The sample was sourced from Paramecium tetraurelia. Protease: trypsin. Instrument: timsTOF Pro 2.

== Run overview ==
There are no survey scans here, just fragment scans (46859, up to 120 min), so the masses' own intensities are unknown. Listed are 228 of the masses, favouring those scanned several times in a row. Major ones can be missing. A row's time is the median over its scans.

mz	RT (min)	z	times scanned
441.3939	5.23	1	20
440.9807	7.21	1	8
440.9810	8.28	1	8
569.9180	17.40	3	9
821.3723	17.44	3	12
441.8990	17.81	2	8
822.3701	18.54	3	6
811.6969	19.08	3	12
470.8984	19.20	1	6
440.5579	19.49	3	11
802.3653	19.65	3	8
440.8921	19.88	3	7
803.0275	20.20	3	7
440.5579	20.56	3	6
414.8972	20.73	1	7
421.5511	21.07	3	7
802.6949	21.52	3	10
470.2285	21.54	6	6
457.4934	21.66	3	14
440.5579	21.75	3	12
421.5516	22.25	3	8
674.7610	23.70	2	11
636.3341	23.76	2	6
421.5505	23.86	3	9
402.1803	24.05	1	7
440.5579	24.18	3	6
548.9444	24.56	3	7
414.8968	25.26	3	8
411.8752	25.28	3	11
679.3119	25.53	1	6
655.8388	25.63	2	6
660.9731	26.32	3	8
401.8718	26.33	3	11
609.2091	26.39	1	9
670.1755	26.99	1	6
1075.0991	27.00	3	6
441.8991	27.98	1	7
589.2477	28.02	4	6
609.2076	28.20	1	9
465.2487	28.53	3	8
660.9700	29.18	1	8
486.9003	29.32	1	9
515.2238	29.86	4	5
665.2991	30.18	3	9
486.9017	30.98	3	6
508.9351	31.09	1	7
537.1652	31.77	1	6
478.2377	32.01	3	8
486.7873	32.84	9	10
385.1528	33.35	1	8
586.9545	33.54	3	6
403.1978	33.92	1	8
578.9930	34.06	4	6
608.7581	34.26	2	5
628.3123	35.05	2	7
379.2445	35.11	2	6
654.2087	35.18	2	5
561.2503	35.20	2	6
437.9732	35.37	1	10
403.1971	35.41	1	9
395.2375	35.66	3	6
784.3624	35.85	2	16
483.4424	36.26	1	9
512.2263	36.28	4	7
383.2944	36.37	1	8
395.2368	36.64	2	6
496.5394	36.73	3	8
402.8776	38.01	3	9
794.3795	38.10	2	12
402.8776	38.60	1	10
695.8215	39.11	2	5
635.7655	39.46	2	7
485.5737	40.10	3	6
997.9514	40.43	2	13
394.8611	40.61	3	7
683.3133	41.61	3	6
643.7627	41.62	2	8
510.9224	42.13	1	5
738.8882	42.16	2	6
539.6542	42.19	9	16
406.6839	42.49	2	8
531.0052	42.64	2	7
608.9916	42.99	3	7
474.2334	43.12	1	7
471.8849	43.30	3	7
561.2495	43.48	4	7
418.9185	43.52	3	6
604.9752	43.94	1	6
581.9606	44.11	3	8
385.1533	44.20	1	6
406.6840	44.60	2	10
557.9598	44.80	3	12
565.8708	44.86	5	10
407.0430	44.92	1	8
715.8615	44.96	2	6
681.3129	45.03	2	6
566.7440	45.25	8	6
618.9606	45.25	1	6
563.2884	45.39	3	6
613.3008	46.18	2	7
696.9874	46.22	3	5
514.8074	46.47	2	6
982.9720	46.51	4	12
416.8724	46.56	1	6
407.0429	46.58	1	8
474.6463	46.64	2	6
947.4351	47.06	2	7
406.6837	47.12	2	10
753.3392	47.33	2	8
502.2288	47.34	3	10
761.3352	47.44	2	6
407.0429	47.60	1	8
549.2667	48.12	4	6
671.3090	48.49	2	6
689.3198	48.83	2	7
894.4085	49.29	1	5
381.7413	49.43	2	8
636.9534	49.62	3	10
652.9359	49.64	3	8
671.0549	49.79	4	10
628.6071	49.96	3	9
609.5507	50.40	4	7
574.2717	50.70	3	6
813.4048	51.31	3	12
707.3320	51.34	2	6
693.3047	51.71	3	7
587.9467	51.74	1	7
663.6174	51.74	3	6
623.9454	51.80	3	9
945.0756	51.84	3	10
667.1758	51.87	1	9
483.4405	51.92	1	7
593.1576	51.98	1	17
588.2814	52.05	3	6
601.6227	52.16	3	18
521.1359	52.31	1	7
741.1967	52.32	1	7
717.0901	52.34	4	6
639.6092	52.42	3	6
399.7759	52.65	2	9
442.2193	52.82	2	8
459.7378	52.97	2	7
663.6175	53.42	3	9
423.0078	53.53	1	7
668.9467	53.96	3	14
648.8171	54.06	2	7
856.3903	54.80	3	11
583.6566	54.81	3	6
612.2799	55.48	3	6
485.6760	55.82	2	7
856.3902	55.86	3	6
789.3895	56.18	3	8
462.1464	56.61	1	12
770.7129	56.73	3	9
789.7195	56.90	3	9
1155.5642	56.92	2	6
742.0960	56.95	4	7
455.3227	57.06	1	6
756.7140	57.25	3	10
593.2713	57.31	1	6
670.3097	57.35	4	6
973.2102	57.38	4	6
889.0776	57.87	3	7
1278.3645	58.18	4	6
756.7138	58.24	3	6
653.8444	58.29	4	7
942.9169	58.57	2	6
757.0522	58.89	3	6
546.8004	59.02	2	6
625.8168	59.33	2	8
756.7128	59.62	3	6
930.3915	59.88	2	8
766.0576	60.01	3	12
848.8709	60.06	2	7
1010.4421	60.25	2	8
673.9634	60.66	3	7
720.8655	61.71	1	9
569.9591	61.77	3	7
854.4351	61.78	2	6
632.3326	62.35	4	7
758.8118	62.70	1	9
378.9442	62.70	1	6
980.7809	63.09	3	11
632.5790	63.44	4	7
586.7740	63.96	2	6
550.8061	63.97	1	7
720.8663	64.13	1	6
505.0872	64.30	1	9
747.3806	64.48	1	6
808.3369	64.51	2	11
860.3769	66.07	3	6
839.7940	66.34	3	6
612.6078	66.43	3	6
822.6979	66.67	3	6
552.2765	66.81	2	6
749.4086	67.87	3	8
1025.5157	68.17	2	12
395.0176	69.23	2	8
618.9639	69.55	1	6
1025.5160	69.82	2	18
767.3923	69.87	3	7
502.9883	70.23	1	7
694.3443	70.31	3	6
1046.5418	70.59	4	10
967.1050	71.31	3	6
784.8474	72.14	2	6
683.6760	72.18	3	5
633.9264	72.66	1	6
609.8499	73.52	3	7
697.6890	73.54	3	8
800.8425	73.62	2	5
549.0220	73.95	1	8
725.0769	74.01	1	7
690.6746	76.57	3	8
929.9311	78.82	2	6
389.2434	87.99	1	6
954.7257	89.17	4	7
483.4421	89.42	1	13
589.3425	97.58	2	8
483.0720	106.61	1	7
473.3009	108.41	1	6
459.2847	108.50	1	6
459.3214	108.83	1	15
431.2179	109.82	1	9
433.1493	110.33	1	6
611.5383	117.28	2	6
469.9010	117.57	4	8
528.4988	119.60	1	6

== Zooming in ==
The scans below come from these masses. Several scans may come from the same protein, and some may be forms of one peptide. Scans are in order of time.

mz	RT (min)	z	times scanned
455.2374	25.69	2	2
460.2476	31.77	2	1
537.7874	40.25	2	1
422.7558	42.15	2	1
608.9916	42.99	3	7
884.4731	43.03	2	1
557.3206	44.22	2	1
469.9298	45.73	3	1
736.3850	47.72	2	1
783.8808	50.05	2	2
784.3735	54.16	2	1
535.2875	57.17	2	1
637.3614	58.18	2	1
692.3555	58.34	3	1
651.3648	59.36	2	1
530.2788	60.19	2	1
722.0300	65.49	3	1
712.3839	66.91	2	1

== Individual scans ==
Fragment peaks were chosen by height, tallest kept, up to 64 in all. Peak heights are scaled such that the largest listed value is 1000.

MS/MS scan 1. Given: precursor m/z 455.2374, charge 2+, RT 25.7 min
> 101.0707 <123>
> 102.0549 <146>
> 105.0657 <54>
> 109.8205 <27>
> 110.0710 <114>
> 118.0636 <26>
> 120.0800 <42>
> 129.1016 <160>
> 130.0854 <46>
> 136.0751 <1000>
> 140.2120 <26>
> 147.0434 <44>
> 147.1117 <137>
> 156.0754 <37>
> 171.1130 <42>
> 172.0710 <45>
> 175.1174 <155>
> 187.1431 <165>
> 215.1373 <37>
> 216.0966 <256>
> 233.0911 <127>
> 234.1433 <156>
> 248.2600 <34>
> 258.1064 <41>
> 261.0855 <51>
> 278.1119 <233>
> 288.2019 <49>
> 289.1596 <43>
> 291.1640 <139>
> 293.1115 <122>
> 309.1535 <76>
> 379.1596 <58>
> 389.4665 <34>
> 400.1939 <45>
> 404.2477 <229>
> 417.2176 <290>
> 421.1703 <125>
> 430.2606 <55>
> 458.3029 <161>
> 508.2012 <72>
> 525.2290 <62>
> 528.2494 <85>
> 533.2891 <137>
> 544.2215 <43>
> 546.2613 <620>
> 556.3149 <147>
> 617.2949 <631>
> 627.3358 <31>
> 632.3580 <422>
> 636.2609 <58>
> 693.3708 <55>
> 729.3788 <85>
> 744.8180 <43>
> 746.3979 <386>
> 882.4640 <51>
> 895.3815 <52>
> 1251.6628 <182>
Identified fragments: {"147.11": "y1", "234.14": "y2", "291.16": "y3", "404.25": "y4", "533.29": "y5", "632.36": "y6", "746.40": "y7", "278.11": "b2", "129.10": "y1-H2O", "130.09": "y1-NH3", "729.38": "y7-NH3", "261.09": "b2-NH3", "102.05": "imm. E", "136.08": "imm. Y"}
Hits:
1) YNVELGSK	0.99
Source protein: 40S ribosomal protein S8 (GSPATT00000925001, A0CK95)

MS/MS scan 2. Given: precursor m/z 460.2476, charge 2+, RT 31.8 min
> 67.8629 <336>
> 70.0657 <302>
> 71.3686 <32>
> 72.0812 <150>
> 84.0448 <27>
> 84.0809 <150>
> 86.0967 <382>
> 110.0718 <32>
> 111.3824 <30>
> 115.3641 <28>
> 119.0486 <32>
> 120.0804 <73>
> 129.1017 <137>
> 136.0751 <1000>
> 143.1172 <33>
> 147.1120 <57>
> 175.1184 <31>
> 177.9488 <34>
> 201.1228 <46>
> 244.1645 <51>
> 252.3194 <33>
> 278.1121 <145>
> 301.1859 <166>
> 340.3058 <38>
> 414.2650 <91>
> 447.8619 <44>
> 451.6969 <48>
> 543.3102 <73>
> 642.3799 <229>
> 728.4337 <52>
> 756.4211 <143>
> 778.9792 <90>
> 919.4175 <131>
Identified fragments: {"147.11": "y1", "244.16": "y2", "301.19": "y3", "414.27": "y4", "543.31": "y5", "642.38": "y6", "756.42": "y7", "278.11": "b2", "129.10": "y1-H2O", "70.07": "imm. P", "72.08": "imm. V", "84.04": "imm. E-H2O", "84.08": "imm. K-NH3", "86.10": "imm. L/I", "136.08": "imm. Y"}
Hits:
1) YNVELGPK	0.99
Source protein: a variant or close relative of 40S ribosomal protein S8 (GSPATT00000925001, A0CK95)

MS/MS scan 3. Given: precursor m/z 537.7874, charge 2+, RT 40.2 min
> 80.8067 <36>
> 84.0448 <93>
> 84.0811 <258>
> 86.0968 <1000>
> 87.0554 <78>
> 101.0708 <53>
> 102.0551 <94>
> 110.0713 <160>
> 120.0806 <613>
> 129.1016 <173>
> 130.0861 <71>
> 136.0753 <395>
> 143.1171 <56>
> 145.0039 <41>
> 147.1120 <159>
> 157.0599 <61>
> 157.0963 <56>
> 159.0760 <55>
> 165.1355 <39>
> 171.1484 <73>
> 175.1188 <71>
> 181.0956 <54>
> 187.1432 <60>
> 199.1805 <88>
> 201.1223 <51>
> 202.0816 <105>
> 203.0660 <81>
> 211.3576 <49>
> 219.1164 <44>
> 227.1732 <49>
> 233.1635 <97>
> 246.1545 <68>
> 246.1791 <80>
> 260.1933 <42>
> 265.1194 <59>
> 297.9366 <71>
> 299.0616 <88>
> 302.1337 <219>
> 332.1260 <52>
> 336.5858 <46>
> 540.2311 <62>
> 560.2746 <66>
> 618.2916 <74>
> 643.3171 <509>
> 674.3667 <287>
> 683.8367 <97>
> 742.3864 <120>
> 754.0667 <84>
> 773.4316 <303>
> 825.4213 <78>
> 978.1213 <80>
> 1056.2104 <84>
Identified fragments: {"147.11": "y1", "246.18": "y2", "674.37": "y6", "773.43": "y7", "203.07": "b2", "302.13": "b3", "643.32": "b6", "129.10": "y1-H2O", "130.09": "y1-NH3", "84.04": "imm. E-H2O", "84.08": "imm. K-NH3", "86.10": "imm. L/I", "102.06": "imm. E"}
Hits:
1) SDVVELGEVK	0.99
Source protein: Dipeptidyl peptidase 3 (GSPATT00003396001, A0E5G8)

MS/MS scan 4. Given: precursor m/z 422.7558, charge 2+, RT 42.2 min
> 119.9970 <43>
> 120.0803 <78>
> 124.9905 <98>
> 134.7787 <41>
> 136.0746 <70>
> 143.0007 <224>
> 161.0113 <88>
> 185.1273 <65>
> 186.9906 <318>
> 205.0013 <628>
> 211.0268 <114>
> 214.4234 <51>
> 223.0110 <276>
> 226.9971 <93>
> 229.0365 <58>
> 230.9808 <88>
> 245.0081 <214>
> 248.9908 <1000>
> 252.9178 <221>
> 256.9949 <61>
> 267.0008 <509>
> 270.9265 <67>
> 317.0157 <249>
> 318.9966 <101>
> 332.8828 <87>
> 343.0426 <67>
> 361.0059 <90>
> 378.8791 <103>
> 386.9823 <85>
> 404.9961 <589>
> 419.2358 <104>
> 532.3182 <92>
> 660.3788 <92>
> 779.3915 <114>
Identified fragments: {"419.24": "y3", "532.32": "y4", "660.38": "y5", "185.13": "b2", "120.08": "imm. F"}
Hits:
1) LAQIFPR	0.40
Source protein: Phospholipid scramblase (GSPATT00023456001, A0E4R4), if the peptide is right

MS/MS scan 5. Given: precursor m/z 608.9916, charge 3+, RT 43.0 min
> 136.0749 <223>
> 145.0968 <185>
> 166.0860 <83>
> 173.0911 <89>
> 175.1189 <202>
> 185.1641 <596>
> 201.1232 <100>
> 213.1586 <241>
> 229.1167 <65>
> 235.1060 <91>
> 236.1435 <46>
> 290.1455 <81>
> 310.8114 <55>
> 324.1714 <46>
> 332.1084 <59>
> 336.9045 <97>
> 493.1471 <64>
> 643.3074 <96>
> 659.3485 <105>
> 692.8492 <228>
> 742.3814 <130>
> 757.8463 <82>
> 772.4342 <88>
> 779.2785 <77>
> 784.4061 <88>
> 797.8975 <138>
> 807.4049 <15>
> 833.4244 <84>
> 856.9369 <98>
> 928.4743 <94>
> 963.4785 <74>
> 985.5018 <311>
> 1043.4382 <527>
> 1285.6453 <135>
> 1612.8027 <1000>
Identified fragments: {"175.12": "y1", "985.50": "y8", "643.31": "y10²⁺", "692.85": "y11²⁺", "742.38": "y12²⁺", "1612.80": "y13", "213.16": "b2", "797.90": "y13-H2O²⁺", "185.16": "a2", "201.12": "internal VE-CO", "229.12": "internal VE", "136.07": "imm. Y"}
Hits:
1) IVEVVYHPSNNE[+57.0215]LVR	0.30
2) IVEVVYH[+57.0215]PSNNELVR	0.05
Localization is not certain.
Source protein: 40S ribosomal protein S8 (GSPATT00000925001, A0CK95), if the peptide is right

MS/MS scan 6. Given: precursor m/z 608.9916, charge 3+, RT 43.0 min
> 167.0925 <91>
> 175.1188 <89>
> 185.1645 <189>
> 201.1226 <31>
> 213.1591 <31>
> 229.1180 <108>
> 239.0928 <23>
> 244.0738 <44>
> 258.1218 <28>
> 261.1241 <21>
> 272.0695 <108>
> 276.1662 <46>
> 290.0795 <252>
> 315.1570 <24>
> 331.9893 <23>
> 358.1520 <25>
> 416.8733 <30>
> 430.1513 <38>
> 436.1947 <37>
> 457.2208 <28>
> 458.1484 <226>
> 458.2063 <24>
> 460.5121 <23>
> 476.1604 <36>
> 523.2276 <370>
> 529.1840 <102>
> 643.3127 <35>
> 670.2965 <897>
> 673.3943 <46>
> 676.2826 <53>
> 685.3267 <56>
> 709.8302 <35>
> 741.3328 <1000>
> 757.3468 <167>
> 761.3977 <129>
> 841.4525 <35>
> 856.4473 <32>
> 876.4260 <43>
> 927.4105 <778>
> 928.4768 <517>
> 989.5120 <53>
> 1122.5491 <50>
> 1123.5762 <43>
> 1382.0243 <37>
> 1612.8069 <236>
Identified fragments: {"175.12": "y1", "928.48": "y8", "1122.55": "y9", "643.31": "y10²⁺", "1612.81": "y13", "856.45": "y14²⁺", "213.16": "b2", "185.16": "a2"}
Hits:
1) IVEVVYH[+57.0215]PSNNELVR	0.40
Source protein: 40S ribosomal protein S8 (GSPATT00000925001, A0CK95), if the peptide is right

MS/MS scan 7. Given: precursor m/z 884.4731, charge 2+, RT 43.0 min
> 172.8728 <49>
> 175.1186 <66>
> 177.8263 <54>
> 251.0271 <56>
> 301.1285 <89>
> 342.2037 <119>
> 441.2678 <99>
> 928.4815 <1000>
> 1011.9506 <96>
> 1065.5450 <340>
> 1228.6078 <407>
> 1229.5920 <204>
Identified fragments: {"175.12": "y1", "928.48": "y8", "1065.55": "y9", "1228.61": "y10", "342.20": "b3", "441.27": "b4", "301.13": "internal YH"}
Hits:
1) IVEVVYHPSNNELVR	0.90
Source protein: 40S ribosomal protein S8 (GSPATT00000925001, A0CK95)

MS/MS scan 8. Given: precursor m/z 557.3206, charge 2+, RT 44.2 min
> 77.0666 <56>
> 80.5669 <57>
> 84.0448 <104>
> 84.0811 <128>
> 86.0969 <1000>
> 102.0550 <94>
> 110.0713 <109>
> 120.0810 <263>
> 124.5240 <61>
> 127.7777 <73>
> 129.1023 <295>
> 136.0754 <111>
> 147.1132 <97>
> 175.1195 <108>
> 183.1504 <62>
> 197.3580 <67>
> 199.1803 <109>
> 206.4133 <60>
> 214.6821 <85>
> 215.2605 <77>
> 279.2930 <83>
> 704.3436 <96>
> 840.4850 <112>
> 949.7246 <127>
Identified fragments: none
Hits: none found

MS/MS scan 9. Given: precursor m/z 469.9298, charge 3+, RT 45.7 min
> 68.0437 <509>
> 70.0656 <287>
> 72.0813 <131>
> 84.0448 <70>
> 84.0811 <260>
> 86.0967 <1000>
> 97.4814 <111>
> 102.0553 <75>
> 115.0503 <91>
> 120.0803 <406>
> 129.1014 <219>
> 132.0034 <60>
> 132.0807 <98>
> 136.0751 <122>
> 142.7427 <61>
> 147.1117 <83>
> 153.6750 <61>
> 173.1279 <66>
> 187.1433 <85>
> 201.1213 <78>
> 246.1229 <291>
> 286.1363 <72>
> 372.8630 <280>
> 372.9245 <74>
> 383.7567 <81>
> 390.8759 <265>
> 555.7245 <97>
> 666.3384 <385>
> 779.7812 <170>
Identified fragments: none
Hits: not identified

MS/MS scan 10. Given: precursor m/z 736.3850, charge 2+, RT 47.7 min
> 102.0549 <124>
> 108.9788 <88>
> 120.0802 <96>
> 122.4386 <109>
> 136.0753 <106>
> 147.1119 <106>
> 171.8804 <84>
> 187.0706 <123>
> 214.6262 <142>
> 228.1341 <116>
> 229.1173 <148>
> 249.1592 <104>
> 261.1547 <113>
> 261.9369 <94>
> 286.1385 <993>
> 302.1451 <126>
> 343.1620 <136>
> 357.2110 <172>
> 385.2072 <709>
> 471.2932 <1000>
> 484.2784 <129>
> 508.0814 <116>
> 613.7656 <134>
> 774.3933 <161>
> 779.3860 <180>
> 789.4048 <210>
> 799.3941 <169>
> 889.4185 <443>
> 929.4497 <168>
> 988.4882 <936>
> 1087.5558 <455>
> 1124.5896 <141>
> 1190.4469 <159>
Identified fragments: {"147.11": "y1", "261.15": "y2", "471.29": "y4", "774.39": "y7", "889.42": "y8", "988.49": "y9", "1087.56": "y10", "286.14": "b3", "385.21": "b4", "484.28": "b5", "357.21": "y3-NH3", "187.07": "internal GE", "228.13": "internal LN", "229.12": "internal EV", "102.05": "imm. E"}
Hits:
1) VGEVVVDSTDPLNK	0.99
Source protein: Uncharacterized protein (GSPATT00025264001, A0EB63)

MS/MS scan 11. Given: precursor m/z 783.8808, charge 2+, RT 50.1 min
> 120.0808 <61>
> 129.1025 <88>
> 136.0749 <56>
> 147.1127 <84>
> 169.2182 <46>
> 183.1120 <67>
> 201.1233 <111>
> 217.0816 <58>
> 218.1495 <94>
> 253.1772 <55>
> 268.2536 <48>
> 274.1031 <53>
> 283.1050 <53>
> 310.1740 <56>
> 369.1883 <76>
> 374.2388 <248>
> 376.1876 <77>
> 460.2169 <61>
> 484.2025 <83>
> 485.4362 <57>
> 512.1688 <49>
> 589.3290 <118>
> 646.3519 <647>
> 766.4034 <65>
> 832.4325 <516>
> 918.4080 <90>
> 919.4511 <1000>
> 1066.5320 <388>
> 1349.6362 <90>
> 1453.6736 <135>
Identified fragments: {"147.11": "y1", "218.15": "y2", "374.24": "y4", "589.33": "y6", "646.35": "y7", "832.43": "y8", "919.45": "y9", "1066.53": "y10", "1453.67": "y14", "201.12": "b2", "129.10": "y1-H2O", "183.11": "b2-H2O", "484.20": "b5-NH3", "217.08": "internal SE", "274.10": "internal SEG", "120.08": "imm. F"}
Hits:
1) LSEGNFSWGSQGVAK	0.99
Source protein: 40S ribosomal protein S8 (GSPATT00000925001, A0CK95)

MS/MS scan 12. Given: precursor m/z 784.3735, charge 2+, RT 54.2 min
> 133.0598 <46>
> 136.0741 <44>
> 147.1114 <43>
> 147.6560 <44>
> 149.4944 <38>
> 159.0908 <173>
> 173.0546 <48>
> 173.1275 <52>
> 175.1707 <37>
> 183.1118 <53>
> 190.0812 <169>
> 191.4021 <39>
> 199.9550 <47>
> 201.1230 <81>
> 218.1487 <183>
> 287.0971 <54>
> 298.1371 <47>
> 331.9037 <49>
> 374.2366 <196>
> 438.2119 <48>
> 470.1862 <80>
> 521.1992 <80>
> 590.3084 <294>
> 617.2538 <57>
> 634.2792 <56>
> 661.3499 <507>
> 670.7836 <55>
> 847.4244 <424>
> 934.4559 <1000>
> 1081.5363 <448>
Identified fragments: {"147.11": "y1", "218.15": "y2", "374.24": "y4", "590.31": "y6", "661.35": "y7", "847.42": "y8", "934.46": "y9", "1081.54": "y10", "201.12": "b2", "634.28": "b6", "183.11": "b2-H2O", "298.14": "b3-H2O", "470.19": "b5-NH3", "617.25": "b6-NH3", "173.13": "a2", "173.05": "internal DG", "287.10": "internal DGN", "159.09": "imm. W"}
Hits:
1) LSDGNFSWASEGVAK	0.99
Source protein: a variant or close relative of 40S ribosomal protein S8 (GSPATT00000925001, A0CK95)

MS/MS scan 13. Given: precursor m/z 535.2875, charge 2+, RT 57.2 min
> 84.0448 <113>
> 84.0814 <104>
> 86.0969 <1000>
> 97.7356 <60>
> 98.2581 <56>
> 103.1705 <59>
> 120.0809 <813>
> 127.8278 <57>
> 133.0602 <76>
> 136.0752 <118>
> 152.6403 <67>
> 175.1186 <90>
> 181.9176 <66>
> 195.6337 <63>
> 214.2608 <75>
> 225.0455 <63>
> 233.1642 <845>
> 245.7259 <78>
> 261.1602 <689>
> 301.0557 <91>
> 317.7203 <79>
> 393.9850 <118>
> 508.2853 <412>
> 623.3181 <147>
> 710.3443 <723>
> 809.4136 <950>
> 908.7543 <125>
Identified fragments: {"175.12": "y1", "508.29": "y4", "623.32": "y5", "710.34": "y6", "809.41": "y7", "261.16": "b2", "233.16": "a2", "86.10": "imm. L/I", "120.08": "imm. F", "136.08": "imm. Y"}
Hits:
1) FLVSN[+0.9840]GYLR	0.99
Source protein: Uncharacterized protein (GSPATT00025264001, A0EB63)

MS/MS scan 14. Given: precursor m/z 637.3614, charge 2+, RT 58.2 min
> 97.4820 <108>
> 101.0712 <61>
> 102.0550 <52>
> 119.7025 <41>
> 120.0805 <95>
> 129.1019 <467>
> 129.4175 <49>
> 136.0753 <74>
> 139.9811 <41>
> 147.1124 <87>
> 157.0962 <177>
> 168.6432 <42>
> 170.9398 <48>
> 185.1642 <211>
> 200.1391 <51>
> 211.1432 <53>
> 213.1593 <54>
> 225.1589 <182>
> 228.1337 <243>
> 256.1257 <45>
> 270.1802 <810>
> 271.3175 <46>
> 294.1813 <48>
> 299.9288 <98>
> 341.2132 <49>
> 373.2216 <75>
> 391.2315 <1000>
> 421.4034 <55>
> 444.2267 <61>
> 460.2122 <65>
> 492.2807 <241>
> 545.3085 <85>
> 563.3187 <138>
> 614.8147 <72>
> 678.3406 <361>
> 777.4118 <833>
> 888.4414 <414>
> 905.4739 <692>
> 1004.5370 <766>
Identified fragments: {"147.11": "y1", "294.18": "y2", "391.23": "y3", "492.28": "y4", "563.32": "y5", "678.34": "y6", "777.41": "y7", "905.47": "y8", "1004.54": "y9", "157.10": "b2", "270.18": "b3", "373.22": "y3-H2O", "545.31": "y5-H2O", "888.44": "y8-NH3", "444.23": "y8-H2O²⁺", "129.10": "a2", "185.16": "internal VI-CO", "200.14": "internal VQ-CO", "213.16": "internal VI", "228.13": "internal VQ", "101.07": "imm. Q", "120.08": "imm. F"}
Hits:
1) GVIVQVDATPFK	0.99
Source protein: 40S ribosomal protein S8 (GSPATT00000925001, A0CK95)

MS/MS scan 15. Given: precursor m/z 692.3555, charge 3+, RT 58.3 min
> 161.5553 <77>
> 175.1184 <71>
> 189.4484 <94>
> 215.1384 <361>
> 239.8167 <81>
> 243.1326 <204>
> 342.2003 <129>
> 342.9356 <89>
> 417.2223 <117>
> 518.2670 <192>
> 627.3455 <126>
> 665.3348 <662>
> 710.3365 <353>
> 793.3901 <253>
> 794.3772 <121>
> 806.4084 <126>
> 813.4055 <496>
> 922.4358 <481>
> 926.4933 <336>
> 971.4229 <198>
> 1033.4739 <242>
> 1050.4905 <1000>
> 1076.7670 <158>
Identified fragments: {"175.12": "y1", "417.22": "y3", "518.27": "y4", "665.33": "y5", "793.39": "y6", "922.44": "y7", "1050.49": "y8", "627.35": "b6", "813.41": "b8", "926.49": "b9", "1033.47": "y8-NH3"}
Hits:
1) AKENAIDALVQEQFTNQR	0.99
Source protein: a variant or close relative of 40S ribosomal protein S8 (GSPATT00000925001, A0CK95)

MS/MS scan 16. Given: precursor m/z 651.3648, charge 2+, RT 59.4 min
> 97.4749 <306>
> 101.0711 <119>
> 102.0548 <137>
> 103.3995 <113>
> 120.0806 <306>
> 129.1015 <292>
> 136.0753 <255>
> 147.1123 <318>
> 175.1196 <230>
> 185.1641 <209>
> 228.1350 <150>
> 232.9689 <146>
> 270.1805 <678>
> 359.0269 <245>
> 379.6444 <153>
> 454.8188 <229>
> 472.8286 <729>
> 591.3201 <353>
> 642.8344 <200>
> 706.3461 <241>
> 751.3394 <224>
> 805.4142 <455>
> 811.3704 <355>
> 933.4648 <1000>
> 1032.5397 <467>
Identified fragments: {"175.12": "y1", "591.32": "y5", "706.35": "y6", "805.41": "y7", "933.46": "y8", "1032.54": "y9", "270.18": "b3", "129.10": "a2", "101.07": "imm. Q", "120.08": "imm. F"}
Hits:
1) GVIVQVDATPFR	0.99
Source protein: a variant or close relative of 40S ribosomal protein S8 (GSPATT00000925001, A0CK95)

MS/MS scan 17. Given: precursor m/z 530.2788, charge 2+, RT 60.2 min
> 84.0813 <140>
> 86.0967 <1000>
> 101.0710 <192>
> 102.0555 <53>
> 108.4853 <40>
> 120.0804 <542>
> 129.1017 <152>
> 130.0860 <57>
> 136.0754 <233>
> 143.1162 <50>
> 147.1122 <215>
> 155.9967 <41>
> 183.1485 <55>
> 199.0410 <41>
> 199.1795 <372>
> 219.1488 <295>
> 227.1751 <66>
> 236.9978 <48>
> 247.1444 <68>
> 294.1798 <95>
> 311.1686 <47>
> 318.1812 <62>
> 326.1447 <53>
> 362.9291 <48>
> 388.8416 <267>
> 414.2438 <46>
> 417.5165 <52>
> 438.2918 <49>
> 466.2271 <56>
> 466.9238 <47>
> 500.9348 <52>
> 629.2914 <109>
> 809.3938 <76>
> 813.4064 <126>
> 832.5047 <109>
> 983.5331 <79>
Identified fragments: {"147.11": "y1", "294.18": "y2", "466.23": "y4", "629.29": "y5", "813.41": "y7", "247.14": "b2", "318.18": "b3", "129.10": "y1-H2O", "130.09": "y1-NH3", "219.15": "a2", "84.08": "imm. K-NH3", "86.10": "imm. L/I", "120.08": "imm. F", "136.08": "imm. Y"}
Hits:
1) VFAIYGDFK	0.99
Source protein: Dipeptidyl peptidase 3 (GSPATT00003396001, A0E5G8)

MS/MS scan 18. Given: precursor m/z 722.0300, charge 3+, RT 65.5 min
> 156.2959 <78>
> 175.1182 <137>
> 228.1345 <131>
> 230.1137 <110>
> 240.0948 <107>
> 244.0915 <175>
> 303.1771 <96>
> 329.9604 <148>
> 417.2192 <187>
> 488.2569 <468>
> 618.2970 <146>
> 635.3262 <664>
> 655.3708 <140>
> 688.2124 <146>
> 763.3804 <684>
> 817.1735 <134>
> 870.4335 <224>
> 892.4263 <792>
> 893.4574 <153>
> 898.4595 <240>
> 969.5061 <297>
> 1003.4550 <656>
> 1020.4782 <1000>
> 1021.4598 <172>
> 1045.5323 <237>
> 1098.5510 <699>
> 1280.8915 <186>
Identified fragments: {"175.12": "y1", "303.18": "y2", "417.22": "y3", "488.26": "y4", "635.33": "y5", "763.38": "y6", "892.43": "y7", "1020.48": "y8", "655.37": "b6", "898.46": "b8", "1045.53": "b9", "618.30": "y5-NH3", "1003.46": "y8-NH3", "228.13": "internal VQ", "244.09": "internal EN"}
Hits:
1) AKENVIDQFVQEQFANQR	0.99
Source protein: 40S ribosomal protein S8 (GSPATT00000925001, A0CK95)

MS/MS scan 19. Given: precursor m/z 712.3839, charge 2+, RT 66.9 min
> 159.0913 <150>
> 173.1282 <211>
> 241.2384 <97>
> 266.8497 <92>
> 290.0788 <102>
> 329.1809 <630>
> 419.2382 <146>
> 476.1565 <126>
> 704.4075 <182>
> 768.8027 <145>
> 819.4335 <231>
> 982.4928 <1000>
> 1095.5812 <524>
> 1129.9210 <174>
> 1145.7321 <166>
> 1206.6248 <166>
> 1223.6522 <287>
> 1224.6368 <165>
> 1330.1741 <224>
Identified fragments: {"419.24": "y3", "704.41": "y6", "819.43": "y7", "982.49": "y8", "1095.58": "y9", "329.18": "b3", "173.13": "a2"}
Hits:
1) TVQIYDATIPFR	0.99
Source protein: Uncharacterized protein (GSPATT00025264001, A0EB63)

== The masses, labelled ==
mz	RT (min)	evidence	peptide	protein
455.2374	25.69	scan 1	YNVELGSK	40S ribosomal protein S8 (A0CK95)
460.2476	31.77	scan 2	YNVELGPK	a variant or close relative of 40S ribosomal protein S8 (A0CK95)
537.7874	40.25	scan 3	SDVVELGEVK	Dipeptidyl peptidase 3 (A0E5G8)
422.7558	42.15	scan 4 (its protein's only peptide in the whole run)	LAQIFPR (only a guess)	Phospholipid scramblase (A0E4R4), if the peptide is right (rests on one peptide)
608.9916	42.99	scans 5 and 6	IVEVVYH[+57.0215]PSNNELVR (only a guess)	40S ribosomal protein S8 (A0CK95), if the peptide is right
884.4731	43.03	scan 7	IVEVVYHPSNNELVR	40S ribosomal protein S8 (A0CK95)
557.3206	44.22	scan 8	no label	-
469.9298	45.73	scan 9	no label	-
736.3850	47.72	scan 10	VGEVVVDSTDPLNK	Uncharacterized protein (A0EB63)
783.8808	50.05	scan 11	LSEGNFSWGSQGVAK	40S ribosomal protein S8 (A0CK95)
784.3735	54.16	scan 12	LSDGNFSWASEGVAK	a variant or close relative of 40S ribosomal protein S8 (A0CK95)
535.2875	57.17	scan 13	FLVSN[+0.9840]GYLR	Uncharacterized protein (A0EB63)
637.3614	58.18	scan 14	GVIVQVDATPFK	40S ribosomal protein S8 (A0CK95)
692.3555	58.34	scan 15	AKENAIDALVQEQFTNQR	a variant or close relative of 40S ribosomal protein S8 (A0CK95)
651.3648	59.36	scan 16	GVIVQVDATPFR	a variant or close relative of 40S ribosomal protein S8 (A0CK95)
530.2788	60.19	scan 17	VFAIYGDFK	Dipeptidyl peptidase 3 (A0E5G8)
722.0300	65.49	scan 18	AKENVIDQFVQEQFANQR	40S ribosomal protein S8 (A0CK95)
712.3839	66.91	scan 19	TVQIYDATIPFR	Uncharacterized protein (A0EB63)

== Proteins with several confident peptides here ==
- Scans 1, 2, 7, 11, 12, 14, 15, 16 and 18: 9 peptides of 40S ribosomal protein S8 (GSPATT00000925001, A0CK95) or of its close relatives. Scans 5 and 6 may belong here too.
- Scans 3 and 17: 2 peptides of Dipeptidyl peptidase 3 (GSPATT00003396001, A0E5G8). These scans cover residues 218-227 and 231-239 of its 703 residues.
- Scans 10, 13 and 19: 3 peptides of Uncharacterized protein (GSPATT00025264001, A0EB63). These scans cover residues 454-462, 671-684 and 704-715 of its 1501 residues.